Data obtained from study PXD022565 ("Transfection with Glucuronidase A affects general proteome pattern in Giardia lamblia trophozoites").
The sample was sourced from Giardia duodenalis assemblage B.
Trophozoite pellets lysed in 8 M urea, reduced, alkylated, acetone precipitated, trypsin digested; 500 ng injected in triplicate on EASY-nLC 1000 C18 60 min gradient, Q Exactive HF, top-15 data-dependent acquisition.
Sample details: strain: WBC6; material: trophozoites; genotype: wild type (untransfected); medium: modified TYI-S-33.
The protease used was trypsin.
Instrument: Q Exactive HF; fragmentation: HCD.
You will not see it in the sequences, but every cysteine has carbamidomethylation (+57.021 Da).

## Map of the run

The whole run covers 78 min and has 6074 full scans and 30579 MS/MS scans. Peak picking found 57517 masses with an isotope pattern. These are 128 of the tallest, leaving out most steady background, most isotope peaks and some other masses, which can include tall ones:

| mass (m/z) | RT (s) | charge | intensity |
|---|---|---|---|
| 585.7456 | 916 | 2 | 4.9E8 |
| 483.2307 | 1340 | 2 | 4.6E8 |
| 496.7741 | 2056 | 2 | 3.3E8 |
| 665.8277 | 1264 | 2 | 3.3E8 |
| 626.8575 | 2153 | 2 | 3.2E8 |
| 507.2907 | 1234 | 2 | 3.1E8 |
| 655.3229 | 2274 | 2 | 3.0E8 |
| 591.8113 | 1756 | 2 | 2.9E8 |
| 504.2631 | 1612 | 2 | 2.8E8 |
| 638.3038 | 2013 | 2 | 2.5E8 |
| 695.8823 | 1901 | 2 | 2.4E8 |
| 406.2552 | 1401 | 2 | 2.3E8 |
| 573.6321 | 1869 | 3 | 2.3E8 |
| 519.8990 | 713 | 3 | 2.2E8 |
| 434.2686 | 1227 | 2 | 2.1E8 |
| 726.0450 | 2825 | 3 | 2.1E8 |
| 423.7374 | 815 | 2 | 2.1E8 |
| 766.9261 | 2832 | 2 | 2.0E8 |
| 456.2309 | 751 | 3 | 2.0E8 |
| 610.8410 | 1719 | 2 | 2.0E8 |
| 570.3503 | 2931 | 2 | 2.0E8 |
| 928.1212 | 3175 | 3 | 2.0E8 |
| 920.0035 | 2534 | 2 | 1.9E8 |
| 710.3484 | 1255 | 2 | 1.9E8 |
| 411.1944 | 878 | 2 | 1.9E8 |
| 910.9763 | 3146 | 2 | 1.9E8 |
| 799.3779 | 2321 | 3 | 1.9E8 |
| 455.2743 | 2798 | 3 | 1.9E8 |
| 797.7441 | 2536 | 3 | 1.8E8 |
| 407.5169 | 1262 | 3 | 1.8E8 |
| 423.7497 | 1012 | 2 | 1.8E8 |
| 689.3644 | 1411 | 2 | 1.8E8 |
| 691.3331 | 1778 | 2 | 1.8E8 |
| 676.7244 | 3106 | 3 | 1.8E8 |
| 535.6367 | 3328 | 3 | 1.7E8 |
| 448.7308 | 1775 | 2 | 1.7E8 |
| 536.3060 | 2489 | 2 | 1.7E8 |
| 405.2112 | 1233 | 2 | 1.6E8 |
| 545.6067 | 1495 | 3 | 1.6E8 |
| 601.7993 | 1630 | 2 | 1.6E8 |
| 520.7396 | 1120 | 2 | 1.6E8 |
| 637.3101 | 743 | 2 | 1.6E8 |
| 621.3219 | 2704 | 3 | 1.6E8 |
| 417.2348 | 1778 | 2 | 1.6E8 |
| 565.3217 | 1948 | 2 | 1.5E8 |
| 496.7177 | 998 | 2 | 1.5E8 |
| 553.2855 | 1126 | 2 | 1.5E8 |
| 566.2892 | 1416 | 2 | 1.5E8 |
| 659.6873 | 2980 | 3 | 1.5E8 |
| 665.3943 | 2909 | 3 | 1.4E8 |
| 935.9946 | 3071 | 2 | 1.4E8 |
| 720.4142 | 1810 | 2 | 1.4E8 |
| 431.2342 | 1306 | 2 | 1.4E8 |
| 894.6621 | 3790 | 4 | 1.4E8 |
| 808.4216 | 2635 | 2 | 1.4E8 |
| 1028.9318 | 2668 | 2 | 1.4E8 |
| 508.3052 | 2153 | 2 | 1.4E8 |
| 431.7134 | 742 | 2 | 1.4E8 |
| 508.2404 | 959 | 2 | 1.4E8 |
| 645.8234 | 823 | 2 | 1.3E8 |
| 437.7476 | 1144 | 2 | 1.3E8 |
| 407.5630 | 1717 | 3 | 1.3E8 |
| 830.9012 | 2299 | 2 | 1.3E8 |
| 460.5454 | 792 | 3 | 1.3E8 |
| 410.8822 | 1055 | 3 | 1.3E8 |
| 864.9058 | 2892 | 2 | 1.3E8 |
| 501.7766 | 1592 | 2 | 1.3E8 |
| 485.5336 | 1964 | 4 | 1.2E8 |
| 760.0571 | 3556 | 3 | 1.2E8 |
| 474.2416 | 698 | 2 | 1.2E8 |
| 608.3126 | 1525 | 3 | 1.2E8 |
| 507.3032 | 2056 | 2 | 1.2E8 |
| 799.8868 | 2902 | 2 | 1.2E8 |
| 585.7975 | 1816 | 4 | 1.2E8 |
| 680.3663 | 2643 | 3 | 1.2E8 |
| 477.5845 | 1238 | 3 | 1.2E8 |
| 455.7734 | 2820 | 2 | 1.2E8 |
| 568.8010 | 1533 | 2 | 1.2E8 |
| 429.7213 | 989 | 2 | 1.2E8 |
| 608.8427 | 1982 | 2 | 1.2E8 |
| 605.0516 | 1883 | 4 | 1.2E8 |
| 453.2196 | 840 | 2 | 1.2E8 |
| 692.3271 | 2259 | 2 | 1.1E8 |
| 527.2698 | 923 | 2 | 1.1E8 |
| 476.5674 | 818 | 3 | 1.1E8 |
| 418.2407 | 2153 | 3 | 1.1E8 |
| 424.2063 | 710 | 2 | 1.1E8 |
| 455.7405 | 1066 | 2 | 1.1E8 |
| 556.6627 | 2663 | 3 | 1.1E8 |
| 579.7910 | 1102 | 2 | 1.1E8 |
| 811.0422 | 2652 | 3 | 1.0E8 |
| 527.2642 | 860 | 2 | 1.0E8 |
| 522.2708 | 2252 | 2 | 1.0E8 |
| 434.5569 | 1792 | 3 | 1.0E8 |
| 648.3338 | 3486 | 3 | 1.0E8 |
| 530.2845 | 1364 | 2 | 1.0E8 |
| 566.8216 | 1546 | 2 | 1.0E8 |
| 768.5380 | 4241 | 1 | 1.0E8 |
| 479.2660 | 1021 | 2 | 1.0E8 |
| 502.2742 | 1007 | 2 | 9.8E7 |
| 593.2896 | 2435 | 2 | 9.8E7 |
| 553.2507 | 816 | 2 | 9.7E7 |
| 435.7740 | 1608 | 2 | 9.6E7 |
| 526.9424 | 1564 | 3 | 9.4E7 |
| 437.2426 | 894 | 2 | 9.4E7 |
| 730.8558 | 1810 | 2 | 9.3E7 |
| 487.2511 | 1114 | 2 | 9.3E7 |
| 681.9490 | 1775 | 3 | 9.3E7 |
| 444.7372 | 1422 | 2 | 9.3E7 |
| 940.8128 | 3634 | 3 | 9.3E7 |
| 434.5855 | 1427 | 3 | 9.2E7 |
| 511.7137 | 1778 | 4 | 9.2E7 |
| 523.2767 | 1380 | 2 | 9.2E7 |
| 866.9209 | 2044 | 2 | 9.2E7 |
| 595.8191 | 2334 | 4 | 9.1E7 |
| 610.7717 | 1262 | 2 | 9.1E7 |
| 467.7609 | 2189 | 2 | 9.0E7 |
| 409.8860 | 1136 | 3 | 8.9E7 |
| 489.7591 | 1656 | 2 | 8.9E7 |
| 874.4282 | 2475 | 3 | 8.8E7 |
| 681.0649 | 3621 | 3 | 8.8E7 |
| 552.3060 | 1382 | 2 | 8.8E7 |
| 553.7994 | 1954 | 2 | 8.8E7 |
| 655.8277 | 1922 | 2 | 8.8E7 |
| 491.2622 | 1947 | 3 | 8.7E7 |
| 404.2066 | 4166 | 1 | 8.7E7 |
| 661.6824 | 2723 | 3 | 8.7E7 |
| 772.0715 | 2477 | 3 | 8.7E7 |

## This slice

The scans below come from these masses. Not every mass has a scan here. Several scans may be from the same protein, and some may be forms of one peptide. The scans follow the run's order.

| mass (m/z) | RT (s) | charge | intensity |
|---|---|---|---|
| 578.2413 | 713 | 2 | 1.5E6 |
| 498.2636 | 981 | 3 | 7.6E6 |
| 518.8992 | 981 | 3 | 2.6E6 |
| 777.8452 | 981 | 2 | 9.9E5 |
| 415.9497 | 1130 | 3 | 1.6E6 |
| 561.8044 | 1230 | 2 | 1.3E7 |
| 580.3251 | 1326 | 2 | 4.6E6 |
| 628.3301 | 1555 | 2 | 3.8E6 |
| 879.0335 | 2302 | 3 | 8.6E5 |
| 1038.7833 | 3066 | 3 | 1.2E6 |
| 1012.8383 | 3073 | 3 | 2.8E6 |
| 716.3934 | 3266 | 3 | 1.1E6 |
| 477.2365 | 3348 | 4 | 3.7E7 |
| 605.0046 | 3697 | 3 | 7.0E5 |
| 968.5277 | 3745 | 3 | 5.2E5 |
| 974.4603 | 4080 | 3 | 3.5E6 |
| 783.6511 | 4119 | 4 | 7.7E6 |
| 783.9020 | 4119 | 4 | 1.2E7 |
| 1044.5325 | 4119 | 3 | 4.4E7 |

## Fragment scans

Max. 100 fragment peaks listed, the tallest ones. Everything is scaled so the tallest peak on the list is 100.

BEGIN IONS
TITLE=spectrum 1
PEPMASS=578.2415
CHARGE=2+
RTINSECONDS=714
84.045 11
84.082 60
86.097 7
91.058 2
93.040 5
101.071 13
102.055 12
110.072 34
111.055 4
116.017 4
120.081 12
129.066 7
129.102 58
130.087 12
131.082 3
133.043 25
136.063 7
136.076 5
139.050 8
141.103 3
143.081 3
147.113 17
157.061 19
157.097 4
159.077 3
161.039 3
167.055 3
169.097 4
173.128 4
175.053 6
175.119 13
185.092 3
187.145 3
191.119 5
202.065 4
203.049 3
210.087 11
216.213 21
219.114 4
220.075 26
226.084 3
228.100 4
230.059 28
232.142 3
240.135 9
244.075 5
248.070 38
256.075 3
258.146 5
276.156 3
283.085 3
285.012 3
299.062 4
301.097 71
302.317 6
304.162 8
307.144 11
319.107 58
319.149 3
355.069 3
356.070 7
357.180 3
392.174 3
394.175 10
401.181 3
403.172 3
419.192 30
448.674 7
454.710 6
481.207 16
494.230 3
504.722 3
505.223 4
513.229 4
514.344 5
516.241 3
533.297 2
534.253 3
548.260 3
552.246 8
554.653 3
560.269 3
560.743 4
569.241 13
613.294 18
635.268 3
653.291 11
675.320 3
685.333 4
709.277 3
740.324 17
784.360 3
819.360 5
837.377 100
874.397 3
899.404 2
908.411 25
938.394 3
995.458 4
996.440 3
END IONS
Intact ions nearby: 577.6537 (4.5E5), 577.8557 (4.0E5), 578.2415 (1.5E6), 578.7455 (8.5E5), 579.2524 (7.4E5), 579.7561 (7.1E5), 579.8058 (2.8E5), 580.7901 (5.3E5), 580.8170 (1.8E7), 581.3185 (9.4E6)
Possible identities:
  CSAPSTASSCK (near certain, 99%)
Ions assigned: y1 at 147.113 | y2 at 307.144 | y3 at 394.175 | y4 at 481.207 | y5 at 552.246 | y6 at 653.291 | y7 at 740.324 | y8 at 837.377 | y8 2+ at 419.192 | y9 at 908.411 | y9 2+ at 454.710 | b2 at 248.070 | b3 at 319.107 | y1-H2O at 129.102 | y1-NH3 at 130.087 | y8-H2O at 819.360 | b2-H2O at 230.059 | b3-H2O at 301.097 | a1 at 133.043 | a2 at 220.075 | precursor-H2O 2+ at 569.241 | int(SA-CO) at 131.082 | int(AP-CO) at 141.103 | int(PS-CO) at 157.097 | int(SA) at 159.077 | int(AP) at 169.097 | int(PS) at 185.092 | imm. K-NH3 at 84.082

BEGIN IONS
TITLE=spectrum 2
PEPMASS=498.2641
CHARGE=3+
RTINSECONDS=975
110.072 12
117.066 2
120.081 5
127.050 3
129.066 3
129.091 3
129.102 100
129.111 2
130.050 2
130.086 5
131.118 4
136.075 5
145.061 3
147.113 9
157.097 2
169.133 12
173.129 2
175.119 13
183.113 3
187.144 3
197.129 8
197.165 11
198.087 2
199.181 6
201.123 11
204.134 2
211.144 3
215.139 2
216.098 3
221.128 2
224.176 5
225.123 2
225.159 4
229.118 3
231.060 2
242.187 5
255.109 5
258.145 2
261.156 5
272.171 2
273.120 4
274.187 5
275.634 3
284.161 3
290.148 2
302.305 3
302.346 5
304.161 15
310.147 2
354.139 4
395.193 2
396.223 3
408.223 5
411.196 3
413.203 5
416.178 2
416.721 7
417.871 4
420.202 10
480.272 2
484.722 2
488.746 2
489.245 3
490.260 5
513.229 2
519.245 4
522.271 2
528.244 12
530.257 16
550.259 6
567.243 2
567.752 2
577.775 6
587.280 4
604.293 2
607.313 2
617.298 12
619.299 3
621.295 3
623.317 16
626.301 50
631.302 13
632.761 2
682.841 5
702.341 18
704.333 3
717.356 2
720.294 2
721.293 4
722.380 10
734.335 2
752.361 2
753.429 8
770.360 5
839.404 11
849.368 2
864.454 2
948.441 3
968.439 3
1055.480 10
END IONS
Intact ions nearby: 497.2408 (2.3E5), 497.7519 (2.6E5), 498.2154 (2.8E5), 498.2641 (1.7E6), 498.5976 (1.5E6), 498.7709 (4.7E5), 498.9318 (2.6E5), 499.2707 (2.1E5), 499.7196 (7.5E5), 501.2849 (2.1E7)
Possible identities:
  KLPVSEHATPEER (near certain, 99%)
Protein: Uncharacterized protein (QR46_3475, A0A132NS57)
Ions assigned: y1 at 175.119 | y2 at 304.161 | y4 at 530.257 | y5 at 631.302 | y6 at 702.341 | y7 at 839.404 | y7 2+ at 420.202 | y8 at 968.439 | y8 2+ at 484.722 | y9 at 1055.480 | y9 2+ at 528.244 | y10 2+ at 577.775 | y11 2+ at 626.301 | y11 3+ at 417.871 | y12 2+ at 682.841 | b2 at 242.187 | b7 2+ at 396.223 | y3-NH3 at 416.178 | y4-NH3 at 513.229 | y7-H2O 2+ at 411.196 | y11-H2O 2+ at 617.298 | b2-H2O at 224.176 | b2-NH3 at 225.159 | b4-NH3 2+ at 211.144 | b10-NH3 2+ at 522.271 | int(PVS) at 284.161 | int(SEH) at 354.139 | int(PVSE) at 413.203 | int(PVSEH) at 550.259 | int(PVSEHA) at 621.295 | imm. H at 110.072
Further peaks fit a co-eluting peptide: GSQVSQFGGK [z=2] - b2 at 145.061 | y1 at 147.113 | y2 at 204.134 | y3 at 261.156 | b3 at 273.120 | y4 at 408.223 | b6 at 587.280 | y6 at 623.317 | y7 at 722.380

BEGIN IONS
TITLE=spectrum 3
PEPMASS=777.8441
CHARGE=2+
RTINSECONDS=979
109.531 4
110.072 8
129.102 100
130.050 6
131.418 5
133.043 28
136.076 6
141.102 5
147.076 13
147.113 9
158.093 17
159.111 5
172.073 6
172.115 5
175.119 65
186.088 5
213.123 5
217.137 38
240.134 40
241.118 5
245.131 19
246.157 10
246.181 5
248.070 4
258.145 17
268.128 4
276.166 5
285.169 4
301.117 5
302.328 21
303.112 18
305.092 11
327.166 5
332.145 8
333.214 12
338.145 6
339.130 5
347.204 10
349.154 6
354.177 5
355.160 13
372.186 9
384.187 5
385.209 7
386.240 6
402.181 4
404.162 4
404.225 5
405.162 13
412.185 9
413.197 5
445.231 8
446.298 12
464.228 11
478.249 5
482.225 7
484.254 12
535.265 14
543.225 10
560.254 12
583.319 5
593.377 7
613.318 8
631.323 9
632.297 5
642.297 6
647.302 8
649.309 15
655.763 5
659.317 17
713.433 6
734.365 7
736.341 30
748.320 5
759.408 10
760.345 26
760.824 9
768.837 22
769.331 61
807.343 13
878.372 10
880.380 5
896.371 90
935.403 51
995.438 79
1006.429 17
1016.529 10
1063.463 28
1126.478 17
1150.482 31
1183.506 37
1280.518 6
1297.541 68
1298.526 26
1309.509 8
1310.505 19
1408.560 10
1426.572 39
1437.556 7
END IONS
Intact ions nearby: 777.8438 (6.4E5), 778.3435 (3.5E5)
Possible identities:
  KENGMVCSNGMTAR (near certain, 99%)
Ions assigned: y1 at 175.119 | y2 at 246.157 | y3 at 347.204 | y4 at 478.249 | y5 at 535.265 | y6 at 649.309 | y7 at 736.341 | y8 at 896.371 | y9 at 995.438 | y10 at 1126.478 | y11 at 1183.506 | y12 at 1297.541 | y13 at 1426.572 | b2 at 258.145 | b3 at 372.186 | b5 at 560.254 | b6 at 659.317 | y1-NH3 at 158.093 | y12-NH3 at 1280.518 | b2-H2O at 240.134 | b2-NH3 at 241.118 | b3-H2O at 354.177 | b3-NH3 at 355.160 | b4-NH3 at 412.185 | b5-NH3 at 543.225 | b6-NH3 at 642.297 | a6 at 631.323 | precursor-H2O 2+ at 768.837 | precursor-NH3 2+ at 769.331 | int(NG) at 172.073 | int(CS) at 248.070 | int(NGM) at 303.112 | int(NGMV) at 402.181 | int(NGMT) at 404.162 | imm. C(cam) at 133.043
Further peaks fit a co-eluting peptide: MLCSGAGACNEQTR [z=2] - b2 at 245.131 | y2 at 276.166 | y3 at 404.225 | b3 at 405.162 | y6 at 807.343 | y7 at 878.372 | y8 at 935.403 | y10 at 1063.463

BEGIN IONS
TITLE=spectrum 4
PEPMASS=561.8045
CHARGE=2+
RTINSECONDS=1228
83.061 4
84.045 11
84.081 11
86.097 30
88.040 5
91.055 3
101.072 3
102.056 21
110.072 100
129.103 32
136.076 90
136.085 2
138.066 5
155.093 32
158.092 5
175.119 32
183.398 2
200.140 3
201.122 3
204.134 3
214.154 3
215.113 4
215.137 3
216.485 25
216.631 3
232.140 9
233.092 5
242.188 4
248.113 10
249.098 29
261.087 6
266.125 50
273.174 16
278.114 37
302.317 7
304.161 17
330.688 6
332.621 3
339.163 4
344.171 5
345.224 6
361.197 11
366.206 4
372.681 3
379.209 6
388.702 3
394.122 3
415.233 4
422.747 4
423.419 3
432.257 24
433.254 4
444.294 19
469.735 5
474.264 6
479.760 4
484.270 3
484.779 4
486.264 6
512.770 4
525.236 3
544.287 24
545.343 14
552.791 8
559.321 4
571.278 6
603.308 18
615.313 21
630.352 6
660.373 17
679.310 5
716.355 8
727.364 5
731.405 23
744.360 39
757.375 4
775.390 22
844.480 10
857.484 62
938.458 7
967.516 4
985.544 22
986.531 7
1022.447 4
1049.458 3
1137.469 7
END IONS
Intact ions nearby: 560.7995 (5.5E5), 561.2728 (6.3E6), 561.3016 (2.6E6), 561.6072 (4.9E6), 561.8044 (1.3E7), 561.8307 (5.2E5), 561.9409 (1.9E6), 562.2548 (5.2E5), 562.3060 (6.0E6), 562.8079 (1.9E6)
Possible identities:
  HQLNADIVGR (near certain, 99%)
Ions assigned: y1 at 175.119 | y2 at 232.140 | y4 at 444.294 | y5 at 559.321 | y6 at 630.352 | y8 at 857.484 | y9 at 985.544 | b2 at 266.125 | b3 at 379.209 | b6 at 679.310 | y1-NH3 at 158.092 | y2-NH3 at 215.113 | y9-H2O 2+ at 484.270 | b2-H2O at 248.113 | b2-NH3 at 249.098 | b3-H2O at 361.197 | imm. Q-NH3 at 84.045 | imm. L/I at 86.097 | imm. D at 88.040 | imm. Q at 101.072 | imm. H at 110.072

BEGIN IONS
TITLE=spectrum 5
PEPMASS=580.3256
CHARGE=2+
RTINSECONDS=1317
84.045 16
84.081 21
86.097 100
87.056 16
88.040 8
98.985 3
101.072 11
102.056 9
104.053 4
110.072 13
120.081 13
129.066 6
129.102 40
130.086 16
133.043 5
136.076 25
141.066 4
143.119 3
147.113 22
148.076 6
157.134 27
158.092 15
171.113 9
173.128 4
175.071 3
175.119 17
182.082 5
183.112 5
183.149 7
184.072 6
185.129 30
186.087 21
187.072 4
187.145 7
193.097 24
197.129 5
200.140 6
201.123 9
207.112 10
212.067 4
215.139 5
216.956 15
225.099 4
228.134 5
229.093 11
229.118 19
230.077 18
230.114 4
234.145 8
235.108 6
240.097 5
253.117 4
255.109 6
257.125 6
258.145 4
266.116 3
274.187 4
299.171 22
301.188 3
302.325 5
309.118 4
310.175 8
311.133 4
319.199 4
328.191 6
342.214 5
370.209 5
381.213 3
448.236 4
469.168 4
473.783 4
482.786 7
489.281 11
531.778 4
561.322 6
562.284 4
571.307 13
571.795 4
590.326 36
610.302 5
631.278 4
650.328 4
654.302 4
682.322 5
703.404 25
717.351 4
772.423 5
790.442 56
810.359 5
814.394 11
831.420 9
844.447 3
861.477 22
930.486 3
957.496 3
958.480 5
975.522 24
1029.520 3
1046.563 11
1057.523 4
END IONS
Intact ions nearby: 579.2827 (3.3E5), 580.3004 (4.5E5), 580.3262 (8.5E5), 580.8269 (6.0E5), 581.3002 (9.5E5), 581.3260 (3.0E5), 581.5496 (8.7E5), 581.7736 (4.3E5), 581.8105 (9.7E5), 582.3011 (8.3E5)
Possible identities:
  IANASLTSQVR (near certain, 99%)
Ions assigned: y1 at 175.119 | y2 at 274.187 | y4 at 489.281 | y5 at 590.326 | y6 at 703.404 | y7 at 790.442 | y8 at 861.477 | y9 at 975.522 | y10 at 1046.563 | b2 at 185.129 | b3 at 299.171 | b4 at 370.209 | y1-NH3 at 158.092 | y8-NH3 at 844.447 | a2 at 157.134 | a4 at 342.214 | int(ANA) at 257.125 | imm. Q-NH3 at 84.045 | imm. L/I at 86.097 | imm. N at 87.056 | imm. Q at 101.072

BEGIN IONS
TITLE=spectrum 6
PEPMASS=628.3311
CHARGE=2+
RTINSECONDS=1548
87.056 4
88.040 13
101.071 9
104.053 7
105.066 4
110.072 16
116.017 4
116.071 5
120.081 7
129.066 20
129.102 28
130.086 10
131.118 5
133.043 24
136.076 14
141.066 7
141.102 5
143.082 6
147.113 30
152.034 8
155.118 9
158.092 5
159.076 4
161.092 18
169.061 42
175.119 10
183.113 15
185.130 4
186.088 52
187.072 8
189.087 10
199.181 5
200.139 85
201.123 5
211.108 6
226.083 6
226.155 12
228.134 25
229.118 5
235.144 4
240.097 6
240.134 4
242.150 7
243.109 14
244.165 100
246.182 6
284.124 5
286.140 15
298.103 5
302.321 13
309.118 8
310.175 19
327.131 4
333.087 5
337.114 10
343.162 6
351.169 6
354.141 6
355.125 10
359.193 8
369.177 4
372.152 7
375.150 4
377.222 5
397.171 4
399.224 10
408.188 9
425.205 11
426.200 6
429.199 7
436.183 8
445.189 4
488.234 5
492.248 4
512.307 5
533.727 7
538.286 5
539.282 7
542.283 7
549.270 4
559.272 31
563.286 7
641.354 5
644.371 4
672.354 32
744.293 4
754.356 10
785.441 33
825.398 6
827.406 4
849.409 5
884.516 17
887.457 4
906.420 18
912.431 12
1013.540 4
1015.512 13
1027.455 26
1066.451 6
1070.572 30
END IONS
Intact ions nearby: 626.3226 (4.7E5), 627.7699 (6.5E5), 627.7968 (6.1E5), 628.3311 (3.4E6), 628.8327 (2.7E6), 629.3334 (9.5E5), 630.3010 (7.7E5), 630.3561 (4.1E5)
Possible identities:
  GQGEVLIAEDPK (near certain, 99%)
Ions assigned: y1 at 147.113 | y2 at 244.165 | y3 at 359.193 | y4 at 488.234 | y5 at 559.272 | y6 at 672.354 | y7 at 785.441 | y8 at 884.516 | y10 at 1070.572 | b2 at 186.088 | b3 at 243.109 | b4 at 372.152 | y1-H2O at 129.102 | y1-NH3 at 130.086 | y2-H2O at 226.155 | b2-NH3 at 169.061 | b3-NH3 at 226.083 | b4-H2O at 354.141 | b4-NH3 at 355.125 | a2 at 158.092 | int(GEV) at 286.140 | int(GEVL) at 399.224 | int(IAED) at 429.199 | imm. D at 88.040 | imm. Q at 101.071

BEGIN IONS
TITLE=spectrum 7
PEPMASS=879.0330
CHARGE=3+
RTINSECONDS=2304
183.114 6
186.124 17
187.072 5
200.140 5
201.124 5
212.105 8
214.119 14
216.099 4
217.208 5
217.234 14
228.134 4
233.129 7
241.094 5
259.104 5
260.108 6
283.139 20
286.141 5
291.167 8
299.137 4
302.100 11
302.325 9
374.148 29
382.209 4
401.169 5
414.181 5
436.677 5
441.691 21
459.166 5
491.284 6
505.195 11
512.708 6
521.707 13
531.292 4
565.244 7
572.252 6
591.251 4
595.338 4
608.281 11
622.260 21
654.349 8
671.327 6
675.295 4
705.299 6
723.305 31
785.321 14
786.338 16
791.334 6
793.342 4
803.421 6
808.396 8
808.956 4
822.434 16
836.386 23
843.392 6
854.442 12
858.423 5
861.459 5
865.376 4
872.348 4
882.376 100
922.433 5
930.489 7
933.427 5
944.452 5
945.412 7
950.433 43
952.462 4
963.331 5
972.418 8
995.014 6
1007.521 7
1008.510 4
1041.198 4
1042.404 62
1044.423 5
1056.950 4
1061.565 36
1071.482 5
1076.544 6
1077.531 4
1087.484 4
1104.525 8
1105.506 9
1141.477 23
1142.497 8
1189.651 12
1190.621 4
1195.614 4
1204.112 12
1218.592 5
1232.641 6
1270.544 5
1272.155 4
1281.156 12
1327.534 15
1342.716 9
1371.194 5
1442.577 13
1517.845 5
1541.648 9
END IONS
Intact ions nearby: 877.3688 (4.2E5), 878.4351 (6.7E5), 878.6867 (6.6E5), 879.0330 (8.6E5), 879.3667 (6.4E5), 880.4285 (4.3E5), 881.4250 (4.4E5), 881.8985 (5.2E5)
Possible identities:
  NVCM(+15.99)PSNCIVDGEVCPYGTCER via the M+2 peak (very likely, 85%)
Ions assigned: y4 at 565.244 | y5 at 622.260 | y6 at 785.321 | y7 at 882.376 | y7 2+ at 441.691 | y8 at 1042.404 | y8 2+ at 521.707 | y9 at 1141.477 | y10 at 1270.544 | y11 at 1327.534 | y12 at 1442.577 | y13 at 1541.648 | y18 2+ at 1056.950 | b2 at 214.119 | b3 at 374.148 | y8-H2O 2+ at 512.708 | a2 at 186.124 | precursor-H2O 3+ at 872.348 | int(GEV) at 286.141 | int(PSN) at 299.137 | int(DGE) at 302.100 | int(VDGE) at 401.169 | int(PSNC) at 459.166 | int(PSNCI) at 572.252

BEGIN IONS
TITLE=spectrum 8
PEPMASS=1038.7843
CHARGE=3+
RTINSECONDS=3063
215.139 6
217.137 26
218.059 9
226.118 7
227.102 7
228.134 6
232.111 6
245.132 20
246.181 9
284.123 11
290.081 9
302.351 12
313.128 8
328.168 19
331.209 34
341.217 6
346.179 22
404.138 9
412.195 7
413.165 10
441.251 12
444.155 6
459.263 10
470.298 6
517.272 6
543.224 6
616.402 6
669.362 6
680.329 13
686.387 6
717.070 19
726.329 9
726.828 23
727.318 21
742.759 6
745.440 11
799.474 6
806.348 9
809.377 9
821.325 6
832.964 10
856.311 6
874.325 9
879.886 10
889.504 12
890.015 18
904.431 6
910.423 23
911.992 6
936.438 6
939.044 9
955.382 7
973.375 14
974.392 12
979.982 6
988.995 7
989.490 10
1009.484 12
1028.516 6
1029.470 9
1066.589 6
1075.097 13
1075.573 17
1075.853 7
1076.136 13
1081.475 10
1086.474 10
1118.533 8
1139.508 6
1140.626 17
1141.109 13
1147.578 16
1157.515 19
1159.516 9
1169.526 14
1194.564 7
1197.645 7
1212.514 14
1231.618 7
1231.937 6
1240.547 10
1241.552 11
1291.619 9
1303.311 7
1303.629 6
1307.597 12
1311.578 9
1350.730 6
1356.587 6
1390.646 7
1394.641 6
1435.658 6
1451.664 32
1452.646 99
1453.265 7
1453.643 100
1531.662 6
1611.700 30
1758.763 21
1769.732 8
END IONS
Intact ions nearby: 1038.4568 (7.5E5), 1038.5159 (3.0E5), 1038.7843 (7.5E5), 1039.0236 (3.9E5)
Possible identities:
  ECPEGETAVLAWGCVPDACVTEYADGVR via the M+3 peak (very likely, 90%)
Ions assigned: y3 at 331.209 | y5 at 517.272 | y6 at 680.329 | y7 at 809.377 | y8 at 910.423 | y9 at 1009.484 | y10 at 1169.526 | y11 at 1240.547 | y13 at 1452.646 | y13 2+ at 726.828 | b2 at 290.081 | b8 at 874.325 | b9 at 973.375 | b10 at 1086.474 | b11 at 1157.515 | b8-H2O at 856.311 | b9-H2O at 955.382 | b11-H2O at 1139.508 | int(PEG) at 284.123 | int(WGC) at 404.138 | int(PEGE) at 413.165 | int(CPEG) at 444.155 | int(PDACV) at 543.224 | y11 M+1 at 1241.552 | y13 M+1 at 1453.643

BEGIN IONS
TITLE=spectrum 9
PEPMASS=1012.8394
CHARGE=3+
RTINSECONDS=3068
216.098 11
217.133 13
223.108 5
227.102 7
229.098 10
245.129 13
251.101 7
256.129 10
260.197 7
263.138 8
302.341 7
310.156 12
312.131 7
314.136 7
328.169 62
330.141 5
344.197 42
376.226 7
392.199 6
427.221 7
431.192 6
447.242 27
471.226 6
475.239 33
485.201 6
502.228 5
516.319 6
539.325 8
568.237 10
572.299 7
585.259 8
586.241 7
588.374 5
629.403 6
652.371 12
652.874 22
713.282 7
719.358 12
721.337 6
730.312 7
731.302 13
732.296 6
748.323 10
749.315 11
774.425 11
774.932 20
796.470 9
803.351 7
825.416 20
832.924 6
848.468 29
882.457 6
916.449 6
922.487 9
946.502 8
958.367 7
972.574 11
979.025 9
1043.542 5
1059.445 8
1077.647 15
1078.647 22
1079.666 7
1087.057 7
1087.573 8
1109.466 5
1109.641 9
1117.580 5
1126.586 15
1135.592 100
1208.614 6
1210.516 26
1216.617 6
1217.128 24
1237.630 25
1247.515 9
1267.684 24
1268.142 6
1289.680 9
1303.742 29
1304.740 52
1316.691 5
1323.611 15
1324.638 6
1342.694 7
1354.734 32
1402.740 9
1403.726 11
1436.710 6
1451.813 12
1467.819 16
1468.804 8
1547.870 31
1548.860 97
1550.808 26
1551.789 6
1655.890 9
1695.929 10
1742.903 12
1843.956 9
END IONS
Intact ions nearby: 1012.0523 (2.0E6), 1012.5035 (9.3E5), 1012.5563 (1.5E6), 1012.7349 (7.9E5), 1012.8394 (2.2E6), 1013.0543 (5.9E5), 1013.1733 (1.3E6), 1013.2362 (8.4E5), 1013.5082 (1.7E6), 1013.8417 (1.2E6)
Possible identities:
  ATTNNTYPSELTSGMISGTHTEIIELVR via the M+1 peak (near certain, 99%)
Ions assigned: y4 at 516.319 | y5 at 629.403 | y8 at 972.574 | y9 at 1109.641 | y11 at 1267.684 | y12 at 1354.734 | y13 at 1467.819 | y15 at 1655.890 | y16 at 1742.903 | y17 at 1843.956 | y17 2+ at 922.487 | y18 2+ at 979.025 | y19 2+ at 1043.542 | y20 2+ at 1087.057 | y21 2+ at 1135.592 | y22 2+ at 1217.128 | b5 at 502.228 | y21-H2O 2+ at 1126.586 | y22-NH3 2+ at 1208.614 | b3-H2O at 256.129 | b5-NH3 at 485.201 | b6-H2O at 585.259 | b6-NH3 at 586.241 | b7-H2O at 748.323 | b7-NH3 at 749.315 | int(TNN-H2O) at 312.131 | int(PSE) at 314.136 | int(TNN) at 330.141 | int(PSEL) at 427.221 | int(TTNN) at 431.192

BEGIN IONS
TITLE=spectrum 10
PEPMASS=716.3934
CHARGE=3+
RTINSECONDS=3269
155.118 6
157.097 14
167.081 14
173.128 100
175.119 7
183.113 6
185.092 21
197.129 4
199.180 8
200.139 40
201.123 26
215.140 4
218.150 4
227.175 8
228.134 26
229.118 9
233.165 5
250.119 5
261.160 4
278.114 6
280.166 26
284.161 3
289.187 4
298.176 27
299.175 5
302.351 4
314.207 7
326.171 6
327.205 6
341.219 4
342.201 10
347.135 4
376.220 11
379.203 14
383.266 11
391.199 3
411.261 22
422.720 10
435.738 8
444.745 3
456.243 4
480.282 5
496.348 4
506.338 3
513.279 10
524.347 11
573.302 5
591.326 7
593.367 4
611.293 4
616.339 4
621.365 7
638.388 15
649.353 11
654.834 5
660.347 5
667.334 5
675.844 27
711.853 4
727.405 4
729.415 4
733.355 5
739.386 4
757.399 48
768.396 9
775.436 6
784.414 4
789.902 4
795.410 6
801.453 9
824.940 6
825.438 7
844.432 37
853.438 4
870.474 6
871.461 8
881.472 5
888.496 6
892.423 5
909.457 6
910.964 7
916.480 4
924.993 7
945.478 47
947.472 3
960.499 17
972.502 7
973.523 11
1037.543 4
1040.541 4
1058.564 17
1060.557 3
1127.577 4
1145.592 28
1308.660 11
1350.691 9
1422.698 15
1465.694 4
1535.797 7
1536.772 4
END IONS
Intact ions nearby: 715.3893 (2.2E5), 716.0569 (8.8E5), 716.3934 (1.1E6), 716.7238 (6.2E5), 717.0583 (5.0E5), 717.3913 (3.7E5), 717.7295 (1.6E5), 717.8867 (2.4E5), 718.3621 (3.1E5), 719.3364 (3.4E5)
Possible identities:
  SLPSLLLNYSLTSPFHSAAK via the M+1 peak (near certain, 99%)
Ions assigned: y2 at 218.150 | y3 at 289.187 | y4 at 376.220 | y5 at 513.279 | y6 at 660.347 | y7 at 757.399 | y7 2+ at 379.203 | y8 at 844.432 | y8 2+ at 422.720 | y9 at 945.478 | y10 at 1058.564 | y11 at 1145.592 | y11 2+ at 573.302 | y12 at 1308.660 | y12 2+ at 654.834 | y13 at 1422.698 | y13 2+ at 711.853 | y14 at 1535.797 | y14 2+ at 768.396 | y15 2+ at 824.940 | y17 2+ at 924.993 | y18 2+ at 973.523 | y18 3+ at 649.353 | b2 at 201.123 | b3 at 298.176 | y2-H2O at 200.139 | y7-H2O at 739.386 | y11-H2O at 1127.577 | y17-NH3 2+ at 916.480 | b2-H2O at 183.113 | b3-H2O at 280.166 | b5-H2O at 480.282 | b6-H2O at 593.367 | a2 at 173.128 | int(PS-CO) at 157.097 | int(PS-H2O) at 167.081 | int(PS) at 185.092 | int(LT-H2O) at 197.129 | int(LL-CO) at 199.180 | int(LT) at 215.140 | int(LL) at 227.175 | int(LN) at 228.134 | int(NY-CO) at 250.119 | int(NY) at 278.114 | int(SLL) at 314.207 | int(LLN) at 341.219 | int(LNY) at 391.199 | int(LPSL) at 411.261 | int(PSLLL) at 524.347 | int(PFHSAA) at 611.293 | int(PSLLLN) at 638.388 | y15 2+ M+1 at 825.438

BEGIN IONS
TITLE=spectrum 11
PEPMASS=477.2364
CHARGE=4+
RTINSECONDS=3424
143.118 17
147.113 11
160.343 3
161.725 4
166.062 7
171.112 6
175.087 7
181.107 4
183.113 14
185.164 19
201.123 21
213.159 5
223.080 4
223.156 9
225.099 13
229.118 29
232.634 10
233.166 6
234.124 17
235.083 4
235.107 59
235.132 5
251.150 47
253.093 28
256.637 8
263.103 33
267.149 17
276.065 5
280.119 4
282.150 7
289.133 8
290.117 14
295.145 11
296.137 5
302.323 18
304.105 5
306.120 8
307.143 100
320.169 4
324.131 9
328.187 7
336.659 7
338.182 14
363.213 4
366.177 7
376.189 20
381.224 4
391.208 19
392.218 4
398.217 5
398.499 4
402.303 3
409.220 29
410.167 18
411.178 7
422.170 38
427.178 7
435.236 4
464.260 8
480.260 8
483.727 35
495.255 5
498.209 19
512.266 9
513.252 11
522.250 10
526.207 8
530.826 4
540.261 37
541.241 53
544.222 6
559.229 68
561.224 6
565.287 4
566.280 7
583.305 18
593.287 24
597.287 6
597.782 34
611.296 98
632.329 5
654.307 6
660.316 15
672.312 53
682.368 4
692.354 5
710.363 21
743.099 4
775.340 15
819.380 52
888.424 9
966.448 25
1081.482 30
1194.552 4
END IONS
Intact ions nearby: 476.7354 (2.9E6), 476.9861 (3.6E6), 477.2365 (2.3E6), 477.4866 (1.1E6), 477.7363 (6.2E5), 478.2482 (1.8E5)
Possible identities: not identified
Several fragments fit a peptide of similar m/z: LHSAMAVLDFFLHDCK [z=4] - y1 at 147.113 | b2 at 251.150 | y2 at 307.143 | b3 at 338.182 | b4 at 409.220 | y3 at 422.170 | b5 at 540.261 | y4 at 559.229 | b6 at 611.296 | y5 at 672.312 | b7 at 710.363 | y6 at 819.380 | y7 at 966.448 | y8 at 1081.482

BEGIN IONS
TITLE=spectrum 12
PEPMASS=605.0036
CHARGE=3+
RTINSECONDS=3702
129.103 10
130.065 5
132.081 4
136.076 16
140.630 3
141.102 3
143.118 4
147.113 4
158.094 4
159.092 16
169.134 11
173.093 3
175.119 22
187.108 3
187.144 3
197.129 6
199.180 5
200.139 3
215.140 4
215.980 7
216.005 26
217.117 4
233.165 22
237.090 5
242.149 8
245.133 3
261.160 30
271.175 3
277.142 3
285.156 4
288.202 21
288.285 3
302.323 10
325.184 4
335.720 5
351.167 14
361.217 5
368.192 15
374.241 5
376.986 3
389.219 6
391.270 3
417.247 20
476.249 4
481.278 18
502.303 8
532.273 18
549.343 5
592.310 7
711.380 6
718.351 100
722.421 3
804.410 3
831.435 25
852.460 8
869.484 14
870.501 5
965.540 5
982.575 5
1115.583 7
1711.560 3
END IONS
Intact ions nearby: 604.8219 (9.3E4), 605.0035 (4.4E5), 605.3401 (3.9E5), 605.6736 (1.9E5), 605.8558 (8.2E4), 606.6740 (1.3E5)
Possible identities:
  IFIQPVGNLIWDELR (near certain, 99%)
Ions assigned: y1 at 175.119 | y2 at 288.202 | y3 at 417.247 | y4 at 532.273 | y5 at 718.351 | y6 at 831.435 | y9 at 1115.583 | b2 at 261.160 | b3 at 374.241 | b4 at 502.303 | b8 at 869.484 | b9 at 982.575 | y1-NH3 at 158.094 | y2-NH3 at 271.175 | y5-NH3 2+ at 351.167 | y12-H2O 2+ at 711.380 | b8-NH3 at 852.460 | b9-NH3 at 965.540 | a2 at 233.165 | int(PV-CO) at 169.134 | int(PV) at 197.129 | int(IQ) at 242.149 | int(GNL) at 285.156 | int(PVGN) at 368.192 | int(FIQ) at 389.219 | int(PVGNL) at 481.278 | imm. W at 159.092

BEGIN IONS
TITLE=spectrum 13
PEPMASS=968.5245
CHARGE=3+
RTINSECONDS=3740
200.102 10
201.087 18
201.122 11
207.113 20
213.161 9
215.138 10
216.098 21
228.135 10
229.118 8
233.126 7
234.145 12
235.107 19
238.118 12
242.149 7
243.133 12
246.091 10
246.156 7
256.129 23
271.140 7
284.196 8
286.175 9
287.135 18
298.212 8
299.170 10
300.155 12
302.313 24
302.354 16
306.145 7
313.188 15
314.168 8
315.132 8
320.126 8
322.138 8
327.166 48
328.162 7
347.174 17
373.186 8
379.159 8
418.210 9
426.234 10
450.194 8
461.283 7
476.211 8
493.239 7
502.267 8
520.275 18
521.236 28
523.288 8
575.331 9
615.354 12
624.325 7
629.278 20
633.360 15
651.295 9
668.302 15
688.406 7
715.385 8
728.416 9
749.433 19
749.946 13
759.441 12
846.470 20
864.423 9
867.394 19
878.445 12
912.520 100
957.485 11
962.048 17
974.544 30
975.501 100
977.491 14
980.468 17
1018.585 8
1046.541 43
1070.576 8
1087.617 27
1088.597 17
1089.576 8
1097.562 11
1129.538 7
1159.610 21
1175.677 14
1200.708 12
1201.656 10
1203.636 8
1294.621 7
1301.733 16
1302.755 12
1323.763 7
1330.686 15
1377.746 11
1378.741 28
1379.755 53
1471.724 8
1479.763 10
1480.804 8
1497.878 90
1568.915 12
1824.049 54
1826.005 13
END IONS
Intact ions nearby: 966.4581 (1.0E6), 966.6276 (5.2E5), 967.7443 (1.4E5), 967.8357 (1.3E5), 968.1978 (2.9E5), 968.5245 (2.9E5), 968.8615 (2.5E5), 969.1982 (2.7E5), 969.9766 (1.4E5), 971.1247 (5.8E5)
Possible identities:
  AYSQAFQALVPSAAPVTLLQSALNASKR via the M+1 peak (very likely, 90%)
Ions assigned: y4 at 461.283 | y5 at 575.331 | y6 at 688.406 | y7 at 759.441 | y8 at 846.470 | y9 at 974.544 | y10 at 1087.617 | y11 at 1200.708 | y12 at 1301.733 | y14 at 1497.878 | y14 2+ at 749.433 | y15 at 1568.915 | y18 at 1824.049 | y18 2+ at 912.520 | y19 2+ at 962.048 | y20 2+ at 1018.585 | b2 at 235.107 | b3 at 322.138 | b4 at 450.194 | b5 at 521.236 | b6 at 668.302 | b8 at 867.394 | b9 at 980.468 | y10-NH3 at 1070.576 | a2 at 207.113 | a5 at 493.239 | int(PSA-H2O) at 238.118 | int(PSA) at 256.129 | int(ALV) at 284.196 | int(SQA) at 287.135 | int(ALN) at 299.170 | int(QAL) at 313.188 | int(PSAA) at 327.166 | int(YSQ) at 379.159 | int(AFQA) at 418.210 | int(PSAAPV) at 523.288

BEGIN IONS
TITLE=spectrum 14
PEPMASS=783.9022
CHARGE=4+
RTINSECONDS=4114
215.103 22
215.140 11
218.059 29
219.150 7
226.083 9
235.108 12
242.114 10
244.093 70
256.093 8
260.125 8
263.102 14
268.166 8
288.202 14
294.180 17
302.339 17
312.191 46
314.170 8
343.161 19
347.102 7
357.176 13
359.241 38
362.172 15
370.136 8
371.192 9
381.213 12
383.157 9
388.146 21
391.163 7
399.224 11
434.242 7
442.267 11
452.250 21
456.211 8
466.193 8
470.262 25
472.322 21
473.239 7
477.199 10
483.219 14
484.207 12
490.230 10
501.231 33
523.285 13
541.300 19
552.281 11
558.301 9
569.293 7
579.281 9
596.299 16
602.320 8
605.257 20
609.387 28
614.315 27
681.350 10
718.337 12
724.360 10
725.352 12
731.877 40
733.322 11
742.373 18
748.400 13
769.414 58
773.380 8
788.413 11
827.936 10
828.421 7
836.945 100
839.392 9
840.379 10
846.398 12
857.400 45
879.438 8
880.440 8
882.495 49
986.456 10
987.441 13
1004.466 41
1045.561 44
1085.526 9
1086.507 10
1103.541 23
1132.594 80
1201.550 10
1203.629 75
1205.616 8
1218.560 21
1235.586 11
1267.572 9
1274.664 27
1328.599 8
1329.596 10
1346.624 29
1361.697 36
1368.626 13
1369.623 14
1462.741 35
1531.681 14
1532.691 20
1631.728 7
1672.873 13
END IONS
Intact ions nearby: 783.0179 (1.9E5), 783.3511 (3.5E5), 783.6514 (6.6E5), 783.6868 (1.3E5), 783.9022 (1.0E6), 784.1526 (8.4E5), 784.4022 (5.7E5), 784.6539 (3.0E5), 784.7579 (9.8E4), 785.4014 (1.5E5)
Possible identities:
  TGNDLLQDFVDQIPLTSAASYLCHLAIR via the M+1 peak (near certain, 99%)
Ions assigned: y2 at 288.202 | y3 at 359.241 | y4 at 472.322 | y5 at 609.387 | y6 at 769.414 | y7 at 882.495 | y8 at 1045.561 | y8 2+ at 523.285 | y9 at 1132.594 | y10 at 1203.629 | y10 2+ at 602.320 | y11 at 1274.664 | y12 at 1361.697 | y12 2+ at 681.350 | y13 at 1462.741 | y13 2+ at 731.877 | y14 2+ at 788.413 | y15 at 1672.873 | y15 2+ at 836.945 | y15 3+ at 558.301 | b4 at 388.146 | b5 at 501.231 | b6 at 614.315 | b7 at 742.373 | b8 at 857.400 | b9 at 1004.466 | b10 at 1103.541 | b11 at 1218.560 | b12 at 1346.624 | y15-H2O 2+ at 827.936 | b3-NH3 at 256.093 | b4-H2O at 370.136 | b5-H2O at 483.219 | b5-NH3 at 484.207 | b6-H2O at 596.299 | b7-H2O at 724.360 | b7-NH3 at 725.352 | b8-H2O at 839.392 | b8-NH3 at 840.379 | b9-H2O at 986.456 | b9-NH3 at 987.441 | b10-H2O at 1085.526 | b10-NH3 at 1086.507 | b11-NH3 at 1201.550 | b12-H2O at 1328.599 | b12-NH3 at 1329.596 | a5 at 473.239 | int(VD) at 215.103 | int(LT) at 215.140 | int(DF-CO) at 235.108 | int(TSA-H2O) at 242.114 | int(QD) at 244.093 | int(TSA) at 260.125 | int(DF) at 263.102 | int(PLT-H2O) at 294.180 | int(PLT) at 312.191 | int(NDL) at 343.161 | int(LQD) at 357.176 | int(DFV) at 362.172 | int(QDF) at 391.163 | int(PLTS) at 399.224 | int(DLLQ) at 470.262 | int(DFVD) at 477.199 | int(QDFV) at 490.230 | int(PLTSAA) at 541.300

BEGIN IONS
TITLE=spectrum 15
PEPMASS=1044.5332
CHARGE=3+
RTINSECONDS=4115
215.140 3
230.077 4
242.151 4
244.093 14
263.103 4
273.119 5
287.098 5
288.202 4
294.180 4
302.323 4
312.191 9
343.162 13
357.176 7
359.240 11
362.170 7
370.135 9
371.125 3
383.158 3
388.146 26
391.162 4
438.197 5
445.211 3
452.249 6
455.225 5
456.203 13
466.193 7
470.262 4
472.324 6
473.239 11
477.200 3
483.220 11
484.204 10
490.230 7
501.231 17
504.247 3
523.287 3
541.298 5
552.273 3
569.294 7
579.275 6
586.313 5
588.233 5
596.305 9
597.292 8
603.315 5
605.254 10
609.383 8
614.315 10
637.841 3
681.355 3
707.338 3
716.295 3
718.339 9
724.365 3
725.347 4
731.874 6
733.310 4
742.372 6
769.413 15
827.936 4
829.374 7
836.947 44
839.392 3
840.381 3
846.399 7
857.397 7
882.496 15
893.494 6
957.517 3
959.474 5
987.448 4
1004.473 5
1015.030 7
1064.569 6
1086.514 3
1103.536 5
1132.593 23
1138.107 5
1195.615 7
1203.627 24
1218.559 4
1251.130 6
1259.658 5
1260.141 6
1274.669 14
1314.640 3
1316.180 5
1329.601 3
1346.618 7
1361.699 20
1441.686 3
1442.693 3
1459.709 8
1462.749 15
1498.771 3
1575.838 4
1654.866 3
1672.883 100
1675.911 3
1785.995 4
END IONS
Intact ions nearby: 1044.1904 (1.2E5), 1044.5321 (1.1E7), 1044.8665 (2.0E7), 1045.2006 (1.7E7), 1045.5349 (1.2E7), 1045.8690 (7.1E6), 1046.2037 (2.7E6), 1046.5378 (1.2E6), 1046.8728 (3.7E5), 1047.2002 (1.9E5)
Possible identities:
  TGNDLLQDFVDQIPLTSAASYLCHLAIR (near certain, 99%)
Ions assigned: y2 at 288.202 | y3 at 359.240 | y4 at 472.324 | y5 at 609.383 | y6 at 769.413 | y7 at 882.496 | y8 2+ at 523.287 | y9 at 1132.593 | y10 at 1203.627 | y11 at 1274.669 | y11 2+ at 637.841 | y12 at 1361.699 | y12 2+ at 681.355 | y13 at 1462.749 | y13 2+ at 731.874 | y14 at 1575.838 | y15 at 1672.883 | y15 2+ at 836.947 | y16 2+ at 893.494 | y17 2+ at 957.517 | y18 2+ at 1015.030 | y19 2+ at 1064.569 | y20 2+ at 1138.107 | y21 2+ at 1195.615 | y22 2+ at 1259.658 | y23 2+ at 1316.180 | b3 at 273.119 | b4 at 388.146 | b5 at 501.231 | b6 at 614.315 | b7 at 742.372 | b8 at 857.397 | b9 at 1004.473 | b10 at 1103.536 | b11 at 1218.559 | b12 at 1346.618 | b13 at 1459.709 | y15-H2O at 1654.866 | y15-H2O 2+ at 827.936 | y22-NH3 2+ at 1251.130 | b4-H2O at 370.135 | b4-NH3 at 371.125 | b5-H2O at 483.220 | b5-NH3 at 484.204 | b6-H2O at 596.305 | b6-NH3 at 597.292 | b7-H2O at 724.365 | b7-NH3 at 725.347 | b8-H2O at 839.392 | b8-NH3 at 840.381 | b9-NH3 at 987.448 | b10-NH3 at 1086.514 | b12-NH3 at 1329.601 | b13-H2O at 1441.686 | b13-NH3 at 1442.693 | a5 at 473.239 | int(LT) at 215.140 | int(ND) at 230.077 | int(LQ) at 242.151 | int(QD) at 244.093 | int(DF) at 263.103 | int(GND) at 287.098 | int(PLT-H2O) at 294.180 | int(PLT) at 312.191 | int(NDL) at 343.162 | int(LQD) at 357.176 | int(DFV) at 362.170 | int(QDF) at 391.162 | int(DLLQ) at 470.262 | int(DFVD) at 477.200 | int(QDFV) at 490.230 | int(LQDF) at 504.247 | int(PLTSAA) at 541.298

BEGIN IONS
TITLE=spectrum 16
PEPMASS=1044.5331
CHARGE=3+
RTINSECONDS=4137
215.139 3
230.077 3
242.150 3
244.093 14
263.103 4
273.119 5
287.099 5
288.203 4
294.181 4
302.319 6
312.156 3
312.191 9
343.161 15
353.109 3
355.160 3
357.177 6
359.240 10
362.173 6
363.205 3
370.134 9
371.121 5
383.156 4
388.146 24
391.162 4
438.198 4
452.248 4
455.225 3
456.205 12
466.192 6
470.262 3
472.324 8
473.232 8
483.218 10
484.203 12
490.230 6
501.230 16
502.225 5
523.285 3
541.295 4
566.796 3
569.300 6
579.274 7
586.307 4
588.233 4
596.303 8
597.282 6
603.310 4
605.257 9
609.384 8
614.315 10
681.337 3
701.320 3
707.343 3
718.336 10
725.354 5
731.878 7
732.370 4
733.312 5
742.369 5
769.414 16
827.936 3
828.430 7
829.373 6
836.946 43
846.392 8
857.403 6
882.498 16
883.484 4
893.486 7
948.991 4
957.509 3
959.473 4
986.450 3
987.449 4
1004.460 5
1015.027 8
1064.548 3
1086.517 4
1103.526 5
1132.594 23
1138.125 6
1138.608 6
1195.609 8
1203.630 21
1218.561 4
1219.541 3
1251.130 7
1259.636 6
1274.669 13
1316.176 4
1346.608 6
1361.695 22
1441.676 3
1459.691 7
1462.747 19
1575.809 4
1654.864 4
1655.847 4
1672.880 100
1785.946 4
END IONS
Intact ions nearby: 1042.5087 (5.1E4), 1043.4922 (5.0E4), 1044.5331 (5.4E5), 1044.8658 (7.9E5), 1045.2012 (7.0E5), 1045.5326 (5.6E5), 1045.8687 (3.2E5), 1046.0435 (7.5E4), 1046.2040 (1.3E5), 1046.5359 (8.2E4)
Same precursor as scan 15 and at about the same time. Shared peaks include scan 15's y15 2+, y16 2+, y17 2+, y18 2+, y19 2+, y21 2+, y22 2+ and y23 2+.
Possible identities:
  TGNDLLQDFVDQIPLTSAASYLCHLAIR (near certain, 99%)
Ions assigned: y2 at 288.203 | y3 at 359.240 | y4 at 472.324 | y5 at 609.384 | y6 at 769.414 | y7 at 882.498 | y8 2+ at 523.285 | y9 at 1132.594 | y9 2+ at 566.796 | y10 at 1203.630 | y11 at 1274.669 | y12 at 1361.695 | y13 at 1462.747 | y13 2+ at 731.878 | y14 at 1575.809 | y15 at 1672.880 | y15 2+ at 836.946 | y16 at 1785.946 | y16 2+ at 893.486 | y17 2+ at 957.509 | y18 2+ at 1015.027 | y19 2+ at 1064.548 | y21 2+ at 1195.609 | y22 2+ at 1259.636 | y23 2+ at 1316.176 | b3 at 273.119 | b4 at 388.146 | b5 at 501.230 | b6 at 614.315 | b7 at 742.369 | b8 at 857.403 | b9 at 1004.460 | b10 at 1103.526 | b11 at 1218.561 | b12 at 1346.608 | b13 at 1459.691 | y15-H2O at 1654.864 | y15-NH3 at 1655.847 | y15-H2O 2+ at 827.936 | y15-NH3 2+ at 828.430 | y17-NH3 2+ at 948.991 | y22-NH3 2+ at 1251.130 | b4-H2O at 370.134 | b4-NH3 at 371.121 | b5-H2O at 483.218 | b5-NH3 at 484.203 | b6-H2O at 596.303 | b6-NH3 at 597.282 | b7-NH3 at 725.354 | b9-H2O at 986.450 | b9-NH3 at 987.449 | b10-NH3 at 1086.517 | b13-H2O at 1441.676 | a5 at 473.232 | int(LT) at 215.139 | int(ND) at 230.077 | int(LQ) at 242.150 | int(QD) at 244.093 | int(DF) at 263.103 | int(GND) at 287.099 | int(PLT-H2O) at 294.181 | int(PLT) at 312.191 | int(NDL) at 343.161 | int(LQD) at 357.177 | int(DFV) at 362.173 | int(QDF) at 391.162 | int(DLLQ) at 470.262 | int(QDFV) at 490.230 | int(PLTSAA) at 541.295

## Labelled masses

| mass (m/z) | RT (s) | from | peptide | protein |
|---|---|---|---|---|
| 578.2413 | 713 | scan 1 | CSAPSTASSCK | - |
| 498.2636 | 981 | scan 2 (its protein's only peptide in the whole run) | KLPVSEHATPEER | Uncharacterized protein (A0A132NS57) (rests on one peptide) |
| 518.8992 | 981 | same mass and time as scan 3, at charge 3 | KENGMVCSNGMTAR | - |
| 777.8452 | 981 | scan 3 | KENGMVCSNGMTAR | - |
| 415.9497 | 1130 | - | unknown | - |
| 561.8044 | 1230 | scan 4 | HQLNADIVGR | - |
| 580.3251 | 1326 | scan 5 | IANASLTSQVR | - |
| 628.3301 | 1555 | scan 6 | GQGEVLIAEDPK | - |
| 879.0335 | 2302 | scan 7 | NVCM(+15.99)PSNCIVDGEVCPYGTCER via the M+2 peak | - |
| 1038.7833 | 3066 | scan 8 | ECPEGETAVLAWGCVPDACVTEYADGVR via the M+3 peak | - |
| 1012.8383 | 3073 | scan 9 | ATTNNTYPSELTSGMISGTHTEIIELVR via the M+1 peak | - |
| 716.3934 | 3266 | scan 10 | SLPSLLLNYSLTSPFHSAAK via the M+1 peak | - |
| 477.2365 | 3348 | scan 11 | unknown | - |
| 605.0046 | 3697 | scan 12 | IFIQPVGNLIWDELR | - |
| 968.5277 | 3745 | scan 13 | AYSQAFQALVPSAAPVTLLQSALNASKR via the M+1 peak | - |
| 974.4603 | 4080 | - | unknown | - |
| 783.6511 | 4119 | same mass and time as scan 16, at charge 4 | TGNDLLQDFVDQIPLTSAASYLCHLAIR | - |
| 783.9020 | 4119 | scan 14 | TGNDLLQDFVDQIPLTSAASYLCHLAIR via the M+1 peak | - |
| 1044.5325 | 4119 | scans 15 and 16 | TGNDLLQDFVDQIPLTSAASYLCHLAIR | - |